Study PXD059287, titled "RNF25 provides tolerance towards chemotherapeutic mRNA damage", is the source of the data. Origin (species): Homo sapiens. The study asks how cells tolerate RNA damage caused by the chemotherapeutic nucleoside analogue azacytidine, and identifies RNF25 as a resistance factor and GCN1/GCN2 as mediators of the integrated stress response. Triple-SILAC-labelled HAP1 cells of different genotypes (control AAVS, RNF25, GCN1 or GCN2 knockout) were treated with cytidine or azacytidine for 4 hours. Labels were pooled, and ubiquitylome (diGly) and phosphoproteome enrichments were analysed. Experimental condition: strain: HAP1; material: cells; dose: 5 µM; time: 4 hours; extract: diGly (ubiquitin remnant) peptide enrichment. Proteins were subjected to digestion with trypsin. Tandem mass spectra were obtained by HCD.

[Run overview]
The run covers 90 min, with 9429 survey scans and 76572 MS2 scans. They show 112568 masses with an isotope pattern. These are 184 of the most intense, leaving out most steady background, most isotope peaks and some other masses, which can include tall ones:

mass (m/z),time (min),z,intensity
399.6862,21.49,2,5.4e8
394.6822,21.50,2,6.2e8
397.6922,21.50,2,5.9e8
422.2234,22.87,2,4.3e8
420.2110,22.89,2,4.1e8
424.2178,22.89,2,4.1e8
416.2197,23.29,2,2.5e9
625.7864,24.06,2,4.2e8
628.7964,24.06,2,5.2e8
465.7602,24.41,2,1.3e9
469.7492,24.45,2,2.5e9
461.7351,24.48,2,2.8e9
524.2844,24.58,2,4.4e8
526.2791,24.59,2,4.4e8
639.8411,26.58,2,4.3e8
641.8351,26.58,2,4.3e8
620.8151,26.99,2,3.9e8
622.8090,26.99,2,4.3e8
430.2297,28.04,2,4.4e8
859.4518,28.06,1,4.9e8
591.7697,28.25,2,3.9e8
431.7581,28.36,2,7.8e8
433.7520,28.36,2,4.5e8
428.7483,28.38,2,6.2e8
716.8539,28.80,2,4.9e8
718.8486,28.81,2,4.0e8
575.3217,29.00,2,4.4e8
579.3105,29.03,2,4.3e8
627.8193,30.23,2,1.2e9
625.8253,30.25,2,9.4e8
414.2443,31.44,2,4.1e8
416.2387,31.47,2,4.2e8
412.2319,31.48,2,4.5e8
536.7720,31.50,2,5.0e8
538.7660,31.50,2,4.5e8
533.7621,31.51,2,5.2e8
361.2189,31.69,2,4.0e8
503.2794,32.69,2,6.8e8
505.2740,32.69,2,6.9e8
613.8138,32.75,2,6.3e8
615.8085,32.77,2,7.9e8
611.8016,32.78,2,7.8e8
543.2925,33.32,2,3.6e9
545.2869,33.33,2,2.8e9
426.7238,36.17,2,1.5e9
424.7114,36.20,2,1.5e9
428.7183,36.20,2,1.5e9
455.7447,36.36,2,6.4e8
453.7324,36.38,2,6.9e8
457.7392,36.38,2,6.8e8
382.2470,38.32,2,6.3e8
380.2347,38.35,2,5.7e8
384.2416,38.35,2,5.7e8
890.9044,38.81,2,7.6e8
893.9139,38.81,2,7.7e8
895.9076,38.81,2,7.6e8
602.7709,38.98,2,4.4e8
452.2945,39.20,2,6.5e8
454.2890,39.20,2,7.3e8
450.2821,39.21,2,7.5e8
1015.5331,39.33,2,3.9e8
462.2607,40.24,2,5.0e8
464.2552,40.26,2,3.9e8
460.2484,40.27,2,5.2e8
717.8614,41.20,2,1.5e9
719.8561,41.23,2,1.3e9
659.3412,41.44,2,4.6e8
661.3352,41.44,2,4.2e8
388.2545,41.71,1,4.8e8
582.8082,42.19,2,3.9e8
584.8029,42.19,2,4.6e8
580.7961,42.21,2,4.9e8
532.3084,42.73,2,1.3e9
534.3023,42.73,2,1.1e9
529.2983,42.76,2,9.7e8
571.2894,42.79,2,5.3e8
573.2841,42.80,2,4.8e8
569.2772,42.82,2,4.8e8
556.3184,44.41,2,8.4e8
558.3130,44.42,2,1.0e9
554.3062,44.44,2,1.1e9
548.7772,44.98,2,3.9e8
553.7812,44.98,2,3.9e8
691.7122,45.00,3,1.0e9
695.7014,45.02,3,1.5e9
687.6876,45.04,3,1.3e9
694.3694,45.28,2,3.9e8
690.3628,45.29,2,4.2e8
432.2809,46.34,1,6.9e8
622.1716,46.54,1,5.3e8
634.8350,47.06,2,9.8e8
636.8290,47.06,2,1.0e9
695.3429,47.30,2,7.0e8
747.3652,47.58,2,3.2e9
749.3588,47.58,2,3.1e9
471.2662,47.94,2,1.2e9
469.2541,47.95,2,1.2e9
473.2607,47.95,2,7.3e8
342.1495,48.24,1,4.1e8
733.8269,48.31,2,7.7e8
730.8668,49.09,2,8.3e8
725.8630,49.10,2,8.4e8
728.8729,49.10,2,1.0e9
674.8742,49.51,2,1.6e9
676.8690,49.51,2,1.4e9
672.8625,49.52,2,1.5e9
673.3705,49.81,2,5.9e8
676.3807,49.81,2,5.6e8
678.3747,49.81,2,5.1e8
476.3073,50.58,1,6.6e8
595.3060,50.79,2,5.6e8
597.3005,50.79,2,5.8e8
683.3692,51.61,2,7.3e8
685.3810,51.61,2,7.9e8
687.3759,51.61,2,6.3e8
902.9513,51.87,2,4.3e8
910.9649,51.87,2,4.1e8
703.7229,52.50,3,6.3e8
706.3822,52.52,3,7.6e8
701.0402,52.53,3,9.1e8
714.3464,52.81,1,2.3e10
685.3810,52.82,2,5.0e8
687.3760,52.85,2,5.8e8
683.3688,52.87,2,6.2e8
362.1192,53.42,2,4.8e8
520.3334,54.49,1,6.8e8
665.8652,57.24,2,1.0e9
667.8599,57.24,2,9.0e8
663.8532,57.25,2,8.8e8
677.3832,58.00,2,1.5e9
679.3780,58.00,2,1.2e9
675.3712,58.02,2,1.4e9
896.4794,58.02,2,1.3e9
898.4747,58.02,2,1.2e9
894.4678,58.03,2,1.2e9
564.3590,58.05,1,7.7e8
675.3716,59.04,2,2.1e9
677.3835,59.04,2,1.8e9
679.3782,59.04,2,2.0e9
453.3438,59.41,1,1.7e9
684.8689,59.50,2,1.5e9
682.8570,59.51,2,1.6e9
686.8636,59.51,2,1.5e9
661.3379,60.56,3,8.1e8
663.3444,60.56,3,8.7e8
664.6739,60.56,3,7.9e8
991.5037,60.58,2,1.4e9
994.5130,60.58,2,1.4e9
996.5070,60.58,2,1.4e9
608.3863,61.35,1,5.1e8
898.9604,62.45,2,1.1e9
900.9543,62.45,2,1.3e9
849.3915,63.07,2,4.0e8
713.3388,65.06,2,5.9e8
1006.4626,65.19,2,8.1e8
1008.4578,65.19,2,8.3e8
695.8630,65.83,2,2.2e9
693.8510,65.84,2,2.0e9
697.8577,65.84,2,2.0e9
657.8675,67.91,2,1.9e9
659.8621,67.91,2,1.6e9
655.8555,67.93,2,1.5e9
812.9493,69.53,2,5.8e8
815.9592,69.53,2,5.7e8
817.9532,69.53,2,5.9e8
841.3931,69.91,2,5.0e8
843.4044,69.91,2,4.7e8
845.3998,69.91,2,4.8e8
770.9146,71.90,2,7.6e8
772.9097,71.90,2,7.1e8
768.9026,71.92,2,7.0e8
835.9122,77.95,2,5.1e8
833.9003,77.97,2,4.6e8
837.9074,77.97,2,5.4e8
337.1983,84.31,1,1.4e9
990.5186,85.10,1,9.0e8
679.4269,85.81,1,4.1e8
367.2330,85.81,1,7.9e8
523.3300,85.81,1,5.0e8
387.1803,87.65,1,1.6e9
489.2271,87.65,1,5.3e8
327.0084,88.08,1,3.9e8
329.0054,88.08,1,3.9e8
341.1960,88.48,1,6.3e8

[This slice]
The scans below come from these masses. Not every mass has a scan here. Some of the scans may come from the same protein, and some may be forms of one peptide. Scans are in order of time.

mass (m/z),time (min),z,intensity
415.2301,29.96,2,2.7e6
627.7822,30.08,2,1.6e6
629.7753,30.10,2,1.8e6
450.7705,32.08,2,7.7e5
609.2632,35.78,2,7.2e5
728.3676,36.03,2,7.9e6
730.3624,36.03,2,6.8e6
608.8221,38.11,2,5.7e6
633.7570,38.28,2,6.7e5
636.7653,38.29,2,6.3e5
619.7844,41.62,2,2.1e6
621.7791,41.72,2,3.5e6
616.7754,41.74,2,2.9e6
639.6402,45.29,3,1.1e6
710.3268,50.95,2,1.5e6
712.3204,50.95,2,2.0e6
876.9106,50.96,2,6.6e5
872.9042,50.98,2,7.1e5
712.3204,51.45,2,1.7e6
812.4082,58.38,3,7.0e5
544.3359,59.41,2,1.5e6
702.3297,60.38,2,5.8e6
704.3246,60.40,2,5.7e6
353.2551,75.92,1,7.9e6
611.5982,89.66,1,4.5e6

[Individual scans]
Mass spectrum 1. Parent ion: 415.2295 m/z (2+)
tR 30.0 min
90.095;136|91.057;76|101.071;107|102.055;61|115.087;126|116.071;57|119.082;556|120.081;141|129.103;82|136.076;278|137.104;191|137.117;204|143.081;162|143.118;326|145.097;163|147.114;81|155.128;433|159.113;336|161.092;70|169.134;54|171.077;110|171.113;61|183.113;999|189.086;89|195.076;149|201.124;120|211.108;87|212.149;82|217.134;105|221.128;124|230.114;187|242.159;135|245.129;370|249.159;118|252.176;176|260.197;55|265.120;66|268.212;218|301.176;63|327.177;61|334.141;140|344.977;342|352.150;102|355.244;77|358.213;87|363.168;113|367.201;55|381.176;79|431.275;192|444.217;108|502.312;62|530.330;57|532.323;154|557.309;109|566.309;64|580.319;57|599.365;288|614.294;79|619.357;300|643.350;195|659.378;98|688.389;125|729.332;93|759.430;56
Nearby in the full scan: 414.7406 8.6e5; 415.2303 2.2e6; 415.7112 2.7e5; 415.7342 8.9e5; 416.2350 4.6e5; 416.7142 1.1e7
Proposed sequence: SVYIDAR(+6.02)
Probability correct: 0.35
Other candidates: other [0.65]
What each peak is: y2 (252.176), y3 (367.201), y5 (643.350), a2 (159.113), imm Y (136.076)

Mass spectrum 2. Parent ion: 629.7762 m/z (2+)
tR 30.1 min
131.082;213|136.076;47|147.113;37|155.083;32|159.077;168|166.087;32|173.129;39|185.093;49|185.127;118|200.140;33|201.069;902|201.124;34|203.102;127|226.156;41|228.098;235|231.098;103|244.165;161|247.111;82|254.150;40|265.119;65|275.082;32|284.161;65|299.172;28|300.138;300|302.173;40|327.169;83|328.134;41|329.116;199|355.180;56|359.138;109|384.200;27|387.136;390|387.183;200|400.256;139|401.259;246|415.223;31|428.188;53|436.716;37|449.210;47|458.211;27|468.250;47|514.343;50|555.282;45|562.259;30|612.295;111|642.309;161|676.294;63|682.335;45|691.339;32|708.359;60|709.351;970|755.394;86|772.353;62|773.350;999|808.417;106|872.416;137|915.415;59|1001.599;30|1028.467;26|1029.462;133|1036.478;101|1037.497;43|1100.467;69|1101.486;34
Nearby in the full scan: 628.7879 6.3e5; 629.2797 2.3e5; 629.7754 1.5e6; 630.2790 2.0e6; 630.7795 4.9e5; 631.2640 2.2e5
Proposed sequence: SAC[+125.0477]VPNM[+15.9949]TER[+10.0083]
Probability correct: 0.90
What each peak is: y1 (185.127), y3 (415.223), y4 (562.259), y5 (676.294), y6 (773.350), y6++ (387.183), y7 (872.416), y7++ (436.716), y8 (1100.467), b2 (159.077), b3 (387.136), y5-CH4SO (612.295), y6-CH4SO (709.351), y6-CH4SO++ (355.180), y7-CH4SO (808.417), y8-CH4SO (1036.478), a2 (131.082), a3 (359.138), VPNM[+15.9949] internal (458.211)

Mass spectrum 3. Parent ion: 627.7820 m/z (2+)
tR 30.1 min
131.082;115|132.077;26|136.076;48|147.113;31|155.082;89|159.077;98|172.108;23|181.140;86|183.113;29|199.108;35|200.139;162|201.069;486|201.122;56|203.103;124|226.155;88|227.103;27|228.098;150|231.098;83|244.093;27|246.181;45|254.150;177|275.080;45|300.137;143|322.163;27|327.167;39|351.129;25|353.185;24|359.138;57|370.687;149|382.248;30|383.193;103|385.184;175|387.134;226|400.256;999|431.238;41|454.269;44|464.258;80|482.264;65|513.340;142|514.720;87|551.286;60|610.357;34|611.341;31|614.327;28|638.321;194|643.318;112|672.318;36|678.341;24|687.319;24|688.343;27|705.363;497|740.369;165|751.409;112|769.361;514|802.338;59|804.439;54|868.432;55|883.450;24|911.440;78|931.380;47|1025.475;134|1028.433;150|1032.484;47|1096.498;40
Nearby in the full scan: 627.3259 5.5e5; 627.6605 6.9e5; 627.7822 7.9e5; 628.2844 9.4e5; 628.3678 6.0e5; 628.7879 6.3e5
Compared with scan 2, this peptide measures about 3.99 Da lighter. Shared peaks include scan 2's b2 and b3. Shifted by that mass, divided by the ion's charge: that scan's y1 to 181.140, y5 to 672.318, y6 to 769.361, y6++ to 385.184, y7 to 868.432.
Proposed sequence: SAC[+125.0477]VPNM[+15.9949]TER[+6.0201]
Probability correct: 0.60
Other candidates: other [0.40]
What each peak is: y1 (181.140), y5 (672.318), y6 (769.361), y6++ (385.184), y7 (868.432), y8 (1096.498), b2 (159.077), b3 (387.134), y6-CH4SO (705.363), y6-CH4SO++ (353.185), y8-CH4SO (1032.484), a2 (131.082), a3 (359.138)

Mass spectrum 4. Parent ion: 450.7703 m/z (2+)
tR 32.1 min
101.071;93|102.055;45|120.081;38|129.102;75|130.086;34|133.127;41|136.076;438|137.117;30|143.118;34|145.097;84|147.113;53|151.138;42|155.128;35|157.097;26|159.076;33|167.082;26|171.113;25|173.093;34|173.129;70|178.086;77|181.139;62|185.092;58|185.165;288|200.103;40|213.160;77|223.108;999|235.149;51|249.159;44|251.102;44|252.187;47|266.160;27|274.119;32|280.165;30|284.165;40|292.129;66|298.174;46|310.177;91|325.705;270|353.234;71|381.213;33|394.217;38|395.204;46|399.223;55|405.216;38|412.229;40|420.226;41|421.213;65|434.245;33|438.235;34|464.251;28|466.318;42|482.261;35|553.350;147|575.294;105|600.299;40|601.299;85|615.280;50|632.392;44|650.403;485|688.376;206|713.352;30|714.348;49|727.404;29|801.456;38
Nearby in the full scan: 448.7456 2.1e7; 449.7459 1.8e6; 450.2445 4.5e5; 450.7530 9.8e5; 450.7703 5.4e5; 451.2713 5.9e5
Proposed sequence: VIIYQEK(+8.01)
Probability correct: 0.95
What each peak is: y1 (155.128), y2 (284.165), y3 (412.229), y4 (575.294), y5 (688.376), y6 (801.456), b2 (213.160), y1-H2O (137.117), y2-H2O (266.160), y3-H2O (394.217), y3-NH3 (395.204), a2 (185.165), IYQ internal (405.216), imm Q (101.071), imm E (102.055), imm Y (136.076)

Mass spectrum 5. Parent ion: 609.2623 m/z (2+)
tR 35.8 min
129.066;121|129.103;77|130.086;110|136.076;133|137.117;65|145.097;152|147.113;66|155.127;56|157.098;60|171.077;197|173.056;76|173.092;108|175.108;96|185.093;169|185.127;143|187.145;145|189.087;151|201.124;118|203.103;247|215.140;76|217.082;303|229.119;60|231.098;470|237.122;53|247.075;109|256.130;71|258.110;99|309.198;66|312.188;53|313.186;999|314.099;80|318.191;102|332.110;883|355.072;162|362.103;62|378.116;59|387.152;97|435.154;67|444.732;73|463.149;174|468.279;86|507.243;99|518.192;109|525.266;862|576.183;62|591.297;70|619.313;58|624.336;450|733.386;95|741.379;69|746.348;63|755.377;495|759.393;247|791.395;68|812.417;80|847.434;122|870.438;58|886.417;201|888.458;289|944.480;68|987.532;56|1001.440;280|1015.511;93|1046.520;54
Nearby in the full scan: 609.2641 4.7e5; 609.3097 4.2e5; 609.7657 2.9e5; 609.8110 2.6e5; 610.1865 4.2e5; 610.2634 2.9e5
Proposed sequence: TDDMMVPDQR(+10.01)
Probability correct: 0.99
What each peak is: y1 (185.127), y2 (313.186), y4 (525.266), y5 (624.336), y6 (755.377), y7 (886.417), y8 (1001.440), b2 (217.082), b3 (332.110), b4 (463.149), b3-H2O (314.099), b5-H2O (576.183), a2 (189.087), a4 (435.154), DM internal (247.075), DDM internal (362.103), DMM internal (378.116)

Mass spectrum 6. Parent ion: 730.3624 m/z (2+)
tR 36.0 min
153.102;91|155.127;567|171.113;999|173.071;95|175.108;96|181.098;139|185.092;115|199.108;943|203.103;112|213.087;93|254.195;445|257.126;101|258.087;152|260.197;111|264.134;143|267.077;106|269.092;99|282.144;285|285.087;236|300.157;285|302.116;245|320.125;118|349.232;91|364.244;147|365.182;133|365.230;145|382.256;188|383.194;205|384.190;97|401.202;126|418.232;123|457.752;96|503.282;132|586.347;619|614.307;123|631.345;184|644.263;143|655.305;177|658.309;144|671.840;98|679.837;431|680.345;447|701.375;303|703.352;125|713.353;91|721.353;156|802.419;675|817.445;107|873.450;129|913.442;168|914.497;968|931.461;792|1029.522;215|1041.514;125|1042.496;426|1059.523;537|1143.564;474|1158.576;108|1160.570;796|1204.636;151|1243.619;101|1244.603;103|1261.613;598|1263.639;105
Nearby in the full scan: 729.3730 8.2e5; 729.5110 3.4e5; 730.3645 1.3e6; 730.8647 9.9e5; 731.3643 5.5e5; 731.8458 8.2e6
Proposed sequence: TPTTQETDGFQVK(+8.01)
Probability correct: 0.99
What each peak is: y1 (155.127), y2 (254.195), y3 (382.256), y5 (586.347), y6 (701.375), y7 (802.419), y8 (931.461), y9 (1059.523), y10 (1160.570), y11 (1261.613), y12++ (679.837), b2 (199.108), b3 (300.157), b4 (401.202), b6 (658.309), y3-H2O (364.244), y3-NH3 (365.230), y8-H2O (913.442), y9-H2O (1041.514), y9-NH3 (1042.496), y11-H2O (1243.619), y11-NH3 (1244.603), b2-H2O (181.098), b3-H2O (282.144), b4-H2O (383.194), a2 (171.113), precursor-H2O++ (721.353), TT-CO internal (175.108), TT-H2O internal (185.092), TT internal (203.103), DGF internal (320.125), y12++ M+1 (680.345)

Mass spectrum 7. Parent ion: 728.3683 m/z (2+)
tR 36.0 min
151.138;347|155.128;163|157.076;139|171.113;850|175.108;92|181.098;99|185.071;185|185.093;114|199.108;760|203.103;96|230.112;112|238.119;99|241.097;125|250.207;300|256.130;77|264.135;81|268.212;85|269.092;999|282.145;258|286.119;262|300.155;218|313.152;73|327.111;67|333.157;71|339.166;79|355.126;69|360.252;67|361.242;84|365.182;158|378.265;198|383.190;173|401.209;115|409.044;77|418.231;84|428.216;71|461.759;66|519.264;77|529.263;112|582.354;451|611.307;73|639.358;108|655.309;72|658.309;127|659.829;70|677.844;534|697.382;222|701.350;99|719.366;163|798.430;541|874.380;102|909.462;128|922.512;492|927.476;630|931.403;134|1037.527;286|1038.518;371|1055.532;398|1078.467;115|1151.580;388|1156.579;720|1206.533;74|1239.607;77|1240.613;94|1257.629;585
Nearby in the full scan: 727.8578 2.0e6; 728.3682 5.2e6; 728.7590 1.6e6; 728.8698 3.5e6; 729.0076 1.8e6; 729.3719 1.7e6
Compared with scan 6, this peptide measures about 3.99 Da lighter. Recurring here: that scan's b2, b3, b4 and b6. Moved by the same mass: that scan's y1 to 151.138, y2 to 250.207, y3 to 378.265, y5 to 582.354, y6 to 697.382.
Proposed sequence: TPTTQETDGFQVK(+4.03)
Probability correct: 0.99
What each peak is: y1 (151.138), y2 (250.207), y3 (378.265), y5 (582.354), y6 (697.382), y7 (798.430), y8 (927.476), y9 (1055.532), y10 (1156.579), y11 (1257.629), y12++ (677.844), b2 (199.108), b3 (300.155), b4 (401.209), b5 (529.263), b6 (658.309), b8 (874.380), b9 (931.403), b10 (1078.467), b11 (1206.533), y3-H2O (360.252), y3-NH3 (361.242), y8-H2O (909.462), y9-H2O (1037.527), y9-H2O++ (519.264), y11-H2O (1239.607), y11-NH3 (1240.613), b2-H2O (181.098), b3-H2O (282.145), b4-H2O (383.190), a2 (171.113), precursor-H2O++ (719.366), TT-CO internal (175.108), TT-H2O internal (185.093), TT internal (203.103), TQ internal (230.112), GFQ internal (333.157), PTTQ internal (428.216)

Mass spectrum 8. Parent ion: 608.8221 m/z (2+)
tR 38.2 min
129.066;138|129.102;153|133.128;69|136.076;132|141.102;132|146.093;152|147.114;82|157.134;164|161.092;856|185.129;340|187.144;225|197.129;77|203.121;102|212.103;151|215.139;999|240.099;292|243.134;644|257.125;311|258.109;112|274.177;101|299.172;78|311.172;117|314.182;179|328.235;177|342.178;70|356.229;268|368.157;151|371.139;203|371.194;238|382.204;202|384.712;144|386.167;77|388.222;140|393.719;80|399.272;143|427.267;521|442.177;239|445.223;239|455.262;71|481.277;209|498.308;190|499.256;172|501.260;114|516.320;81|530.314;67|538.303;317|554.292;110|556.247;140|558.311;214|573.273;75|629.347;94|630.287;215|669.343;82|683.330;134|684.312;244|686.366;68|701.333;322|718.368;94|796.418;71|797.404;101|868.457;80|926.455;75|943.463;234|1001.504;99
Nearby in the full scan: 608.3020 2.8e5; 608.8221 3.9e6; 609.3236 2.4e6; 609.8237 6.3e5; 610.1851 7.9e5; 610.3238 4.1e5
Proposed sequence: LEQQMAK(+114.04)IAA
Probability correct: 0.99
What each peak is: y2 (161.092), y3 (274.177), y4 (516.320), b2 (243.134), b3 (371.194), b4 (499.256), b5 (630.287), b6 (701.333), b7 (943.463), y4-H2O (498.308), b6-H2O (683.330), b6-NH3 (684.312), b7-NH3 (926.455), a2 (215.139), EQQ-H2O internal (368.157), EQQ internal (386.167), AK(+114.04)I internal (427.267), MAK(+114.04) internal (445.223), MAK(+114.04)I internal (558.311)

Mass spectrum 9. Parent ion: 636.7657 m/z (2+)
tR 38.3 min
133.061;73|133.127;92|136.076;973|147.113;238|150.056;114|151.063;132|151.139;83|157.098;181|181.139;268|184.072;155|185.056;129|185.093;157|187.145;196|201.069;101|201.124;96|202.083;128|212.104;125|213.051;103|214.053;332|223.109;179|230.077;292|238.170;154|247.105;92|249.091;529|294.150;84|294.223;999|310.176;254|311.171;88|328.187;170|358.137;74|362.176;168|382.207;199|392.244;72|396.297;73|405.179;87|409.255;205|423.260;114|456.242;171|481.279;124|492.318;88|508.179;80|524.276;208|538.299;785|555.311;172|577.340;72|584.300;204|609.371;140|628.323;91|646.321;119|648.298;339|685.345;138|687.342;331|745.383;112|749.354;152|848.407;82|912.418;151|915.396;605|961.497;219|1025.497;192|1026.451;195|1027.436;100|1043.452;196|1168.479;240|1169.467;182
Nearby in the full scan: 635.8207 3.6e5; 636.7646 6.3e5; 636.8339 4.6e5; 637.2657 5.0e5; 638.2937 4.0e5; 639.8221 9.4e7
Proposed sequence: NDQC[+125.0477]YDDIR[+6.0201]
Probability correct: 0.90
What each peak is: y1 (181.139), y2 (294.223), y3 (409.255), y4 (524.276), y5 (687.342), y6 (915.396), y7 (1043.452), b2 (230.077), b3 (358.137), b2-NH3 (213.051), a2 (202.083), imm Y (136.076)

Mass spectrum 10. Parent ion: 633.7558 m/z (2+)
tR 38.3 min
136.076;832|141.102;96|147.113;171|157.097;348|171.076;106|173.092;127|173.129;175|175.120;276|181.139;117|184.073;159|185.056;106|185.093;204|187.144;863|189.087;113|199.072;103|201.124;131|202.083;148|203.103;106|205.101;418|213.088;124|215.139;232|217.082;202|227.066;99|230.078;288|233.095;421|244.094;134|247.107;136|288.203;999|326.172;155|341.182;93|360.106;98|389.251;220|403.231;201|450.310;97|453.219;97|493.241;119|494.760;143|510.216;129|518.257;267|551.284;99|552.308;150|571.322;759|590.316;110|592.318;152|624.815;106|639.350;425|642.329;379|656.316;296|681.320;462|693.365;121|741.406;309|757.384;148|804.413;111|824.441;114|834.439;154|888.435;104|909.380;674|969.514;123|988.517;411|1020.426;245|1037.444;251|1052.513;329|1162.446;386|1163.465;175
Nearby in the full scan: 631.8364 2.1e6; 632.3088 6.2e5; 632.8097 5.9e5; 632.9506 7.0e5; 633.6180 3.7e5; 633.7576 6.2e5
Relative to scan 9, the neutral mass is about 6.02 Da lighter. Recurring here: scan 9's b2. Shifted by that mass: that scan's y1 to 175.120, y2 to 288.203, y3 to 403.231, y4 to 518.257, y5 to 681.320.
Proposed sequence: NDQC[+125.0477]YDDIR
Probability correct: 0.90
What each peak is: y1 (175.120), y2 (288.203), y3 (403.231), y4 (518.257), y5 (681.320), y6 (909.380), y7 (1037.444), b2 (230.078), y7-NH3 (1020.426), y7-H2O++ (510.216), a2 (202.083), imm Y (136.076)

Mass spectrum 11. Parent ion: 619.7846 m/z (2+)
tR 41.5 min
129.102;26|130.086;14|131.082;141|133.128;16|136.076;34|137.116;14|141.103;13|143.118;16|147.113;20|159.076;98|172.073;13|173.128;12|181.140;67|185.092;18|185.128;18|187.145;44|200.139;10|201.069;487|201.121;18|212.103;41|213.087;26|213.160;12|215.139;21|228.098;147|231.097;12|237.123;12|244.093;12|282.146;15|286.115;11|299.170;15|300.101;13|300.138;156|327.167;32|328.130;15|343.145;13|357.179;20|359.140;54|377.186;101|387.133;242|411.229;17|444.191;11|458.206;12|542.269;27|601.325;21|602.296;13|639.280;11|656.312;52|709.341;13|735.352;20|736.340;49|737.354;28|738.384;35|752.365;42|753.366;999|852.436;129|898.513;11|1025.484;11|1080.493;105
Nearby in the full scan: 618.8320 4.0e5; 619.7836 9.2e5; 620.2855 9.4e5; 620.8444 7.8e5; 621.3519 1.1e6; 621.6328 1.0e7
Compared with scan 2, this peptide measures about 19.98 Da lighter. The peaks in common include that scan's b2 and b3. Moved by the same mass, divided by the ion's charge: scan 2's y4 to 542.269, y5 to 656.312, y6 to 753.366, y6++ to 377.186, y7 to 852.436.
Proposed sequence: SAC[+125.0477]VPNMTER[+6.0201]
Probability correct: 0.90
What each peak is: y1 (181.140), y3 (411.229), y4 (542.269), y5 (656.312), y6 (753.366), y6++ (377.186), y7 (852.436), y8 (1080.493), b2 (159.076), b3 (387.133), y6-H2O (735.352), y6-NH3 (736.340), a2 (131.082), a3 (359.140), PN internal (212.103), TE-H2O internal (213.087), TE internal (231.097), AC[+125.0477] internal (300.101), C[+125.0477]V-CO internal (300.138), C[+125.0477]V internal (328.130), PNM internal (343.145), PNMT internal (444.191)

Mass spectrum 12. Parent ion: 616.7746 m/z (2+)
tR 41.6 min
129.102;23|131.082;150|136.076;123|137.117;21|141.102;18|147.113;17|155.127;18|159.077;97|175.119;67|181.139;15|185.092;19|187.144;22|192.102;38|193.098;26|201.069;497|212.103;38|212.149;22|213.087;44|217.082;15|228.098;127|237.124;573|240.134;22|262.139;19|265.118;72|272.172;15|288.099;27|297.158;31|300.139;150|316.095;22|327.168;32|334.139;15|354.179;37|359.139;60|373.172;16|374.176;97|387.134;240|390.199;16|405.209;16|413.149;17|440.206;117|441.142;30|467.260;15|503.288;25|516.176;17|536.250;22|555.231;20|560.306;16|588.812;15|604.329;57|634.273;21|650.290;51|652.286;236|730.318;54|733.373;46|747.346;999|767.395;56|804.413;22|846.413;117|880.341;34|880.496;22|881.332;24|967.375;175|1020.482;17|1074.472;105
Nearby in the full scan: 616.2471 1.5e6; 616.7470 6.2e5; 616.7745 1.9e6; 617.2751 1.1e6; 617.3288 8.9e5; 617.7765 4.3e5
Compared with scan 11, the neutral mass is about 6.02 Da lighter. The peaks in common include scan 11's b2 and b3. Shifted by that mass: scan 11's y1 to 175.119, y3 to 405.209, y4 to 536.250, y5 to 650.290, y6 to 747.346.
Proposed sequence: SAC[+125.0477]VPNMTER
Probability correct: 0.90
What each peak is: y1 (175.119), y3 (405.209), y4 (536.250), y5 (650.290), y6 (747.346), y6++ (374.176), y7 (846.413), y8 (1074.472), b2 (159.077), b3 (387.134), y6-NH3 (730.318), a2 (131.082), a3 (359.139), PN internal (212.103)

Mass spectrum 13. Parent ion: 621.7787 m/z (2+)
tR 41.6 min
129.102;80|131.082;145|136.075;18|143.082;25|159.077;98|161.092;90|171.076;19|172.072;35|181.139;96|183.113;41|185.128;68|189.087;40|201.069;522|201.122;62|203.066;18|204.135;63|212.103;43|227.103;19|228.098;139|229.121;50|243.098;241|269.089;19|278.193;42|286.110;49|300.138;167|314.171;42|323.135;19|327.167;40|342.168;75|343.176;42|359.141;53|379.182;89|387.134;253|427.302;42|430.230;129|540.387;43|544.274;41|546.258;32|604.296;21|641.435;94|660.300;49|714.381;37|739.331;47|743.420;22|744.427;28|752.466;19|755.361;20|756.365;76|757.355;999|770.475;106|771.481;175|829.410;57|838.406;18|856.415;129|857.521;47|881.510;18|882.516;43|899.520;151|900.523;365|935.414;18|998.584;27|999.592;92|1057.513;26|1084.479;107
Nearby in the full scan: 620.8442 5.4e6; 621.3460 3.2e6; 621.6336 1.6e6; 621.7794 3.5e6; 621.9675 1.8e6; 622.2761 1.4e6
Relative to scan 12, this peptide measures about 10.01 Da heavier. The peaks in common include that scan's b2 and b3. Moved by the same mass, divided by the ion's charge: scan 12's y1 to 185.128, y4 to 546.258, y5 to 660.300, y6 to 757.355, y6++ to 379.182.
Proposed sequence: SAC[+125.0477]VPNMTER[+10.0083]
Probability correct: 0.90
What each peak is: y1 (185.128), y2 (314.171), y4 (546.258), y5 (660.300), y6 (757.355), y6++ (379.182), y7 (856.415), y8 (1084.479), b2 (159.077), b3 (387.134), y7-H2O (838.406), a2 (131.082), a3 (359.141)

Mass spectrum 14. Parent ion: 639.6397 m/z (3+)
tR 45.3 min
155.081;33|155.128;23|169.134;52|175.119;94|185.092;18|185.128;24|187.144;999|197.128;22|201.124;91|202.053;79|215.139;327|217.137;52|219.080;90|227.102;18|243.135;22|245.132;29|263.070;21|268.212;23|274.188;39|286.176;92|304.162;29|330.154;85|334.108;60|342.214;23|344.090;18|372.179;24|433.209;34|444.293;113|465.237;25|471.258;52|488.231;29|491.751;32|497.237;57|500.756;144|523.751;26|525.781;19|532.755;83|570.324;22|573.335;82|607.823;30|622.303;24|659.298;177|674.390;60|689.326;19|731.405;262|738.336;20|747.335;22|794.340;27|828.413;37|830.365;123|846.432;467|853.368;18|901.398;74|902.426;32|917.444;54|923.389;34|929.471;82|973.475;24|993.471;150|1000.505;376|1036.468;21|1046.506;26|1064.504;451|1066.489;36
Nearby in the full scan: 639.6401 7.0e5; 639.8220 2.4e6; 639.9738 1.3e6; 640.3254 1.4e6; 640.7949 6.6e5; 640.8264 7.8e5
Proposed sequence: DLK(+114.04)VMTDVAGNPEEER
Probability correct: 0.90
What each peak is: y1 (175.119), y2 (304.162), y3 (433.209), y5 (659.298), y5++ (330.154), y7 (830.365), y8 (901.398), b3 (471.258), b4 (570.324), b7 (917.444), a2 (201.124)

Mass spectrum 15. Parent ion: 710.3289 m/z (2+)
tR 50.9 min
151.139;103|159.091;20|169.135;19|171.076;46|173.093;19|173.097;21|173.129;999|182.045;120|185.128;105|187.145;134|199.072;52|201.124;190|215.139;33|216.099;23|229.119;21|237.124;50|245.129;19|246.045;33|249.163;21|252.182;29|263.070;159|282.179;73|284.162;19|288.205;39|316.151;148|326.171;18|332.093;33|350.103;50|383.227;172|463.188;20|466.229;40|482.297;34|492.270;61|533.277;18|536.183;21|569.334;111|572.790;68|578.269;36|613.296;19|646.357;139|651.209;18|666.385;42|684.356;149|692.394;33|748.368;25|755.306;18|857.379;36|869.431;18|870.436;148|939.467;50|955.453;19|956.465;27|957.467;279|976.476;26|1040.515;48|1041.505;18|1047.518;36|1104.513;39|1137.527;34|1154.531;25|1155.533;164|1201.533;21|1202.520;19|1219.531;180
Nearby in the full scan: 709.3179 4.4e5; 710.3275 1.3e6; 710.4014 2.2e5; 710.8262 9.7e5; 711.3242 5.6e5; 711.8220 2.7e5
Proposed sequence: SIDM(+15.99)SWDSVTMK(+4.03)
Probability correct: 0.99
What each peak is: y1 (151.139), y2 (282.179), y3 (383.227), y4 (482.297), y5 (569.334), y6 (684.356), y7 (870.436), y8 (957.467), y9 (1104.513), y10 (1219.531), b2 (201.124), b3 (316.151), b4 (463.188), y10-CH4SO (1155.533), a2 (173.129), ID internal (229.119), DM(+15.99) internal (263.070), DM(+15.99)S-H2O internal (332.093), DM(+15.99)S internal (350.103), DM(+15.99)SW internal (536.183), imm W (159.091)

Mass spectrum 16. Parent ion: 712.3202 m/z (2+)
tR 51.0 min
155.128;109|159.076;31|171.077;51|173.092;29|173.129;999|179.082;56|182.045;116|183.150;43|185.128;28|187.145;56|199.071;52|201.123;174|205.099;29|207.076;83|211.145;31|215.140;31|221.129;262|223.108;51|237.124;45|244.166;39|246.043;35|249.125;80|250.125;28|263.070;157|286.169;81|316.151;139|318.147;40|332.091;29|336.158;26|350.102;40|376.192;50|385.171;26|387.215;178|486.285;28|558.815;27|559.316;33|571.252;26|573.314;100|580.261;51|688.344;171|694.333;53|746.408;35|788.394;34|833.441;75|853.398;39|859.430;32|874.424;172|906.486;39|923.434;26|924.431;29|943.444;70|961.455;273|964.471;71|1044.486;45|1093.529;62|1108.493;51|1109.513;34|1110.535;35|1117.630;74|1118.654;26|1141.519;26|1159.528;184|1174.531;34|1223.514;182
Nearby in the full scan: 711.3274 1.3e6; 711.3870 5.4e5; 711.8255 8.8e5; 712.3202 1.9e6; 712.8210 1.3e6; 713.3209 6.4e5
Compared with scan 15, this peptide measures about 3.98 Da heavier. Shared peaks include that scan's b2 and b3. Shifted by that mass: scan 15's y2 to 286.169, y3 to 387.215, y4 to 486.285, y5 to 573.314, y6 to 688.344.
Proposed sequence: SIDM(+15.99)SWDSVTMK(+8.01)
Probability correct: 0.99
What each peak is: y1 (155.128), y2 (286.169), y3 (387.215), y4 (486.285), y5 (573.314), y6 (688.344), y7 (874.424), y8 (961.455), y9 (1108.493), y10 (1223.514), b2 (201.123), b3 (316.151), y8-H2O (943.444), y9-CH4SO (1044.486), y10-CH4SO (1159.528), a2 (173.129), DM(+15.99) internal (263.070), DM(+15.99)S-H2O internal (332.091), DM(+15.99)S internal (350.102)

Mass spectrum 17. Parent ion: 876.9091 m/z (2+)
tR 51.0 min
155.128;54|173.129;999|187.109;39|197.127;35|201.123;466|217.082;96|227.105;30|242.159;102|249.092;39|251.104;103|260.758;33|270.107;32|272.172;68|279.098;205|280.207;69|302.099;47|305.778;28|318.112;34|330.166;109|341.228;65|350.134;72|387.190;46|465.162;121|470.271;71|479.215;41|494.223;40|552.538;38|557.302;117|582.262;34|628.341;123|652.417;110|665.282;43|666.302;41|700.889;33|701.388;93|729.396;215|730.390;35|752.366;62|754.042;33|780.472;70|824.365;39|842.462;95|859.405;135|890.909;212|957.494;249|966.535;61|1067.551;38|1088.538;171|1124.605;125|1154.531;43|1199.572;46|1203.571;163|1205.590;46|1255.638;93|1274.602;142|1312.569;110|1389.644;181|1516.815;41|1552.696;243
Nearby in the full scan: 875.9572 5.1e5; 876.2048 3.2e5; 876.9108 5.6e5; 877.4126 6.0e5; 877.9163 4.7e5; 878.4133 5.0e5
Proposed sequence: TVYDADMDLTASEVSK(+8.01)
Probability correct: 0.99
What each peak is: y1 (155.128), y2 (242.159), y3 (341.228), y4 (470.271), y5 (557.302), y6 (628.341), y7 (729.396), y8 (842.462), y9 (957.494), y10 (1088.538), y11 (1203.571), y12 (1274.602), y13 (1389.644), y14 (1552.696), b2 (201.123), b4 (479.215), b6 (665.282), a2 (173.129), VS internal (187.109), SE internal (217.082), YD-CO internal (251.104), YD internal (279.098), DAD internal (302.099), ADM internal (318.112), DLT internal (330.166), YDA internal (350.134), ASEV internal (387.190), YDAD internal (465.162)

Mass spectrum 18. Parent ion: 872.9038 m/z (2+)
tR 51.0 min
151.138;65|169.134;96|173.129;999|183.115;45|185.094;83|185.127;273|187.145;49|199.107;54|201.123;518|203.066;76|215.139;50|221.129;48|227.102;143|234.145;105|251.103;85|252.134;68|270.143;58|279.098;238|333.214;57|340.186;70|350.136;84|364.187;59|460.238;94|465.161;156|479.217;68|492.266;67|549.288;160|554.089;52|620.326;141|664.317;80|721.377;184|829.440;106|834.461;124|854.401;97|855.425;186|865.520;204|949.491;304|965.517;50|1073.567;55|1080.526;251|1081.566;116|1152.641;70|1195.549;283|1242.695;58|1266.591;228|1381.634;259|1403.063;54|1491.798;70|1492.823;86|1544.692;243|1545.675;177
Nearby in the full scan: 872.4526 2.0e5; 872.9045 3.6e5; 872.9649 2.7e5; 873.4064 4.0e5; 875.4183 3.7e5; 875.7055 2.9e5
Against scan 17, the neutral mass is about 8.01 Da lighter. Shared peaks include that scan's b2 and b4. Shifted by that mass: scan 17's y2 to 234.145, y3 to 333.214, y5 to 549.288, y6 to 620.326, y7 to 721.377.
Proposed sequence: TVYDADMDLTASEVSK
Probability correct: 0.99
What each peak is: y2 (234.145), y3 (333.214), y5 (549.288), y6 (620.326), y7 (721.377), y8 (834.461), y9 (949.491), y10 (1080.526), y11 (1195.549), y12 (1266.591), y13 (1381.634), y14 (1544.692), b2 (201.123), b3 (364.187), b4 (479.217), b2-H2O (183.115), a2 (173.129), LT-CO internal (187.145), LT internal (215.139), YD-CO internal (251.103), YD internal (279.098), YDA internal (350.136), YDAD internal (465.161)

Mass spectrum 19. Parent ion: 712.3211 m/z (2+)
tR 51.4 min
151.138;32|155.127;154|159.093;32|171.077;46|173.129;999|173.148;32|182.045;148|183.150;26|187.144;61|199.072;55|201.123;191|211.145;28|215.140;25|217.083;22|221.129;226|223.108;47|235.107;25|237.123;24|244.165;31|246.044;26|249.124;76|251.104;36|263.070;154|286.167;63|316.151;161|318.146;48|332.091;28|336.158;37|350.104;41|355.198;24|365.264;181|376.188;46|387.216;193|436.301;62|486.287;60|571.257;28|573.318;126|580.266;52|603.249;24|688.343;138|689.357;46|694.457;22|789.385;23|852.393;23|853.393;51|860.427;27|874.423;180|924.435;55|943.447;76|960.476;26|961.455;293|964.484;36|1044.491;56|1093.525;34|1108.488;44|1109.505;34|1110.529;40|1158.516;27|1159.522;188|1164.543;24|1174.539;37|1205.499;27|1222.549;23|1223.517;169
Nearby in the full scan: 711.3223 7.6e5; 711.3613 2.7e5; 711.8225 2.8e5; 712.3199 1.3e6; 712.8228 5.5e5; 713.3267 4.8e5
The same precursor as scan 16 and at about the same time. Shared peaks include that scan's y3, y4, y5, y6, y7, y8, y9 and y10.
Proposed sequence: SIDM(+15.99)SWDSVTMK(+8.01)
Probability correct: 0.99
What each peak is: y1 (155.127), y2 (286.167), y3 (387.216), y4 (486.287), y5 (573.318), y6 (688.343), y7 (874.423), y8 (961.455), y9 (1108.488), y10 (1223.517), b2 (201.123), b3 (316.151), y6-NH3++ (336.158), y8-H2O (943.447), y9-CH4SO (1044.491), y10-CH4SO (1159.522), y10-H2O (1205.499), a2 (173.129), DM(+15.99) internal (263.070), DM(+15.99)S-H2O internal (332.091), DM(+15.99)S internal (350.104), imm W (159.093)

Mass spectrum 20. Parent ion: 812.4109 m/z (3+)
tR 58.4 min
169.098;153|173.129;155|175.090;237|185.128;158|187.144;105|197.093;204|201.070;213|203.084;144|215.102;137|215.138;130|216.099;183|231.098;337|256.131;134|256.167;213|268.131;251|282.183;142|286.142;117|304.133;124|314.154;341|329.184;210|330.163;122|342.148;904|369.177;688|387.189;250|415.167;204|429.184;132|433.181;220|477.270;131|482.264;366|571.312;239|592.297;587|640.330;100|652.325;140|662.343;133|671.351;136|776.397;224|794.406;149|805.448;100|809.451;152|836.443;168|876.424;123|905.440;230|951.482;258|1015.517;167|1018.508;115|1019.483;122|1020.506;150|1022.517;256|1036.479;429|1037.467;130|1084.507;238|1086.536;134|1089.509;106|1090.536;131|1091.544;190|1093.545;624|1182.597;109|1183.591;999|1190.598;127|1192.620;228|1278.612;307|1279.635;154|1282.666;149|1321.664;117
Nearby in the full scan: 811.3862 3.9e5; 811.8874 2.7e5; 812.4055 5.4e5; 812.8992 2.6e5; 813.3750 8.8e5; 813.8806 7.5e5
Proposed sequence: (+42.01)-ATATIALGTDSIK(+114.04)MENGQSTAAK
Probability correct: 0.99
What each peak is: y5 (477.270), y7 (662.343), y8 (776.397), y9 (905.440), y10 (1036.479), y11 (1278.612), y16++ (876.424), b2 (215.102), b3 (286.142), b4 (387.189), b6 (571.312), b2-H2O (197.093), b3-H2O (268.131), b4-H2O (369.177), b5-H2O (482.264)

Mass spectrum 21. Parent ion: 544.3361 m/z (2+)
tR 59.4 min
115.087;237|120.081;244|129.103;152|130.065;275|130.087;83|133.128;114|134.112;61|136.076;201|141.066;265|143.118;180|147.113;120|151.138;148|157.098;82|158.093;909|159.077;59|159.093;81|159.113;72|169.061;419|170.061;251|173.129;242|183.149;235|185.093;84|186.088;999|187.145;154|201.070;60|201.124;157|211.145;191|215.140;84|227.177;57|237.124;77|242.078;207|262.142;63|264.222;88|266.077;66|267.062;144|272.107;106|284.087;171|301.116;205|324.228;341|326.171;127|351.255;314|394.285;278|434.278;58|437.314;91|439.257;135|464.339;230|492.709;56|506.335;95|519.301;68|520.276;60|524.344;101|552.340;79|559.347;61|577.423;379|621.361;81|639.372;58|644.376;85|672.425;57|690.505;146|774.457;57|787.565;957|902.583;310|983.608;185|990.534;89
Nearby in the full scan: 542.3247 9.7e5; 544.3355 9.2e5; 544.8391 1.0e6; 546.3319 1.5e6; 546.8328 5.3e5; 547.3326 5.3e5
Proposed sequence: NADPILISLK(+4.03)
Probability correct: 0.99
What each peak is: y1 (151.138), y2 (264.222), y3 (351.255), y4 (464.339), y5 (577.423), y6 (690.505), y7 (787.565), y7++ (394.285), y8 (902.583), b2 (186.088), b3 (301.116), y1-H2O (133.128), y1-NH3 (134.112), b2-NH3 (169.061), b3-NH3 (284.087), a2 (158.093), IS-CO internal (173.129), PI-CO internal (183.149), IS internal (201.124), PI internal (211.145), IL internal (227.177), PIL internal (324.228), DPI internal (326.171), PILI internal (437.314), DPIL internal (439.257), PILIS internal (524.344)

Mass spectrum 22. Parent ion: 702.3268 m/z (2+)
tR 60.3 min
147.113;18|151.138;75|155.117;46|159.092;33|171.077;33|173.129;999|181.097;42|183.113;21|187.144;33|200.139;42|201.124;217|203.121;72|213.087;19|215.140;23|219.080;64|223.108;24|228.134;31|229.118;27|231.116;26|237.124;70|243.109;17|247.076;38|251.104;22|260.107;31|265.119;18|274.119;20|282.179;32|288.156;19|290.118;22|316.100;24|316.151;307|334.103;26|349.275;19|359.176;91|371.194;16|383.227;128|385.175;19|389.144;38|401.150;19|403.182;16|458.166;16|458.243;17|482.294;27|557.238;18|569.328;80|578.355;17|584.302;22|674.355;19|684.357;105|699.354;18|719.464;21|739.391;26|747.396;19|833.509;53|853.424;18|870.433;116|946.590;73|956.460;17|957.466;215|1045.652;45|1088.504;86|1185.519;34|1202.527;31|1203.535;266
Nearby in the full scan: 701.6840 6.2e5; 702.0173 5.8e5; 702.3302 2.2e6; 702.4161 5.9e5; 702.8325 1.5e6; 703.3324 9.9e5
Compared with scan 15, the neutral mass is about 16.00 Da lighter. Shared peaks include scan 15's y1, y2, y3, y4, y5, y6, y7 and y8. Shifted by that mass: scan 15's y9 to 1088.504, y10 to 1203.535.
Proposed sequence: SIDMSWDSVTMK(+4.03)
Probability correct: 0.99
What each peak is: y1 (151.138), y2 (282.179), y3 (383.227), y4 (482.294), y5 (569.328), y6 (684.357), y7 (870.433), y8 (957.466), y9 (1088.504), y10 (1203.535), b2 (201.124), b3 (316.151), y10-H2O (1185.519), b2-H2O (183.113), a2 (173.129), a3 (288.156), MS internal (219.080), ID internal (229.118), DM internal (247.076), SW internal (274.119), SWD internal (389.144), DSVT internal (403.182), imm W (159.092)

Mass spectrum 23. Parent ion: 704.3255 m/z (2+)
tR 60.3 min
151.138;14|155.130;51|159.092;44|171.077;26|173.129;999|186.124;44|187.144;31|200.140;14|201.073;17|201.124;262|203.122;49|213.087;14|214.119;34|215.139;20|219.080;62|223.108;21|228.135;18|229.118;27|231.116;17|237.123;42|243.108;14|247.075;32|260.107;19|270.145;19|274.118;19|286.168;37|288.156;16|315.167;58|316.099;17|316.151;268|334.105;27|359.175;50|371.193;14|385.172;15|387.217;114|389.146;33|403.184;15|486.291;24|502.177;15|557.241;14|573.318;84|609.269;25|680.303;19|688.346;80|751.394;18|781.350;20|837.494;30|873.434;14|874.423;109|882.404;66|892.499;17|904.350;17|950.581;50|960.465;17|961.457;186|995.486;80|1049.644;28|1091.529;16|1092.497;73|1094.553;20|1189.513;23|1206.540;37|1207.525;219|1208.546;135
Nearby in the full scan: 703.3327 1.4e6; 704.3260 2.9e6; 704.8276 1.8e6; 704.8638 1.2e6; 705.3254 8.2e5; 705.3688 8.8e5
Against scan 16, this peptide measures about 15.99 Da lighter. Recurring here: scan 16's b3, y1, y2, y3, y5, y6, y7 and y8. Shifted by that mass: that scan's y9 to 1092.497, y10 to 1207.525.
Proposed sequence: SIDMSWDSVTMK(+8.01)
Probability correct: 0.99
What each peak is: y1 (155.130), y2 (286.168), y3 (387.217), y5 (573.318), y6 (688.346), y7 (874.423), y8 (961.457), y9 (1092.497), y10 (1207.525), b2 (201.124), b3 (316.151), y10-H2O (1189.513), b8-H2O (904.350), a2 (173.129), a3 (288.156), MS internal (219.080), ID internal (229.118), DM internal (247.075), SW internal (274.118), DMS-H2O internal (316.099), DMS internal (334.105), SWD internal (389.146), DSVT internal (403.184), imm W (159.092)

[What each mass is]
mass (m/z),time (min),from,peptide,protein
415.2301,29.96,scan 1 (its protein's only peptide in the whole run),SVYIDAR(+6.02) (only a guess),"ZC3H15, if the peptide is right (rests on one peptide)"
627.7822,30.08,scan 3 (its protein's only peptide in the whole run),SAC[+125.0477]VPNM[+15.9949]TER[+6.0201] (uncertain),"PEG10 (or a close relative), if the peptide is right (rests on one peptide)"
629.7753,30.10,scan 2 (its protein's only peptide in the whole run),SAC[+125.0477]VPNM[+15.9949]TER[+10.0083],PEG10 (or a close relative) (rests on one peptide)
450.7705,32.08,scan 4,VIIYQEK(+8.01),PUF60
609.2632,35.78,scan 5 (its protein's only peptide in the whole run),TDDMMVPDQR(+10.01),ARID1B (rests on one peptide)
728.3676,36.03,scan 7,TPTTQETDGFQVK(+4.03),SMARCD3
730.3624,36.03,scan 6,TPTTQETDGFQVK(+8.01),SMARCD3
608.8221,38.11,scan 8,LEQQMAK(+114.04)IAA,CORO1C
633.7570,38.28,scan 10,NDQC[+125.0477]YDDIR,CORO1C
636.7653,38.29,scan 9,NDQC[+125.0477]YDDIR[+6.0201],CORO1C
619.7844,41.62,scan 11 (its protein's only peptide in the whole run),SAC[+125.0477]VPNMTER[+6.0201],PEG10 (or a close relative) (rests on one peptide)
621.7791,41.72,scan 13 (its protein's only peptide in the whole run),SAC[+125.0477]VPNMTER[+10.0083],PEG10 (or a close relative) (rests on one peptide)
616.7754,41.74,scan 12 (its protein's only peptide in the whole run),SAC[+125.0477]VPNMTER,PEG10 (or a close relative) (rests on one peptide)
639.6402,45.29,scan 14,DLK(+114.04)VMTDVAGNPEEER,SMARCD3
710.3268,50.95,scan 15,SIDM(+15.99)SWDSVTMK(+4.03),PUF60
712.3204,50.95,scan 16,SIDM(+15.99)SWDSVTMK(+8.01),PUF60
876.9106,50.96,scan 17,TVYDADMDLTASEVSK(+8.01),SGO2
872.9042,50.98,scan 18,TVYDADMDLTASEVSK,SGO2
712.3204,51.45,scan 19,SIDM(+15.99)SWDSVTMK(+8.01),PUF60
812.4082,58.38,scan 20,(+42.01)-ATATIALGTDSIK(+114.04)MENGQSTAAK,a variant or close relative of PUF60
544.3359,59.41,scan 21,NADPILISLK(+4.03),CORO1C
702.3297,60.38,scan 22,SIDMSWDSVTMK(+4.03),PUF60
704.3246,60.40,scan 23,SIDMSWDSVTMK(+8.01),PUF60
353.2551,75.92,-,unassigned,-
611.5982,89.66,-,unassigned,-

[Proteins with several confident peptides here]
- Scans 4, 15, 16, 19, 20, 22 and 23: 3 peptides of Poly(U)-binding-splicing factor PUF60 (PUF60, Q9UHX1) or of its close relatives.
- Scans 6, 7 and 14: 2 peptides of SWI/SNF-related matrix-associated actin-dependent regulator of chromatin subfamily D member 3 (SMARCD3, Q6STE5). These scans cover residues 229-241 and 430-445 of its 483 residues.
- Scans 8, 9, 10 and 21: 3 peptides of Coronin-1C (CORO1C, Q9ULV4). These scans cover residues 20-28, 382-391 and 465-474 of its 474 residues.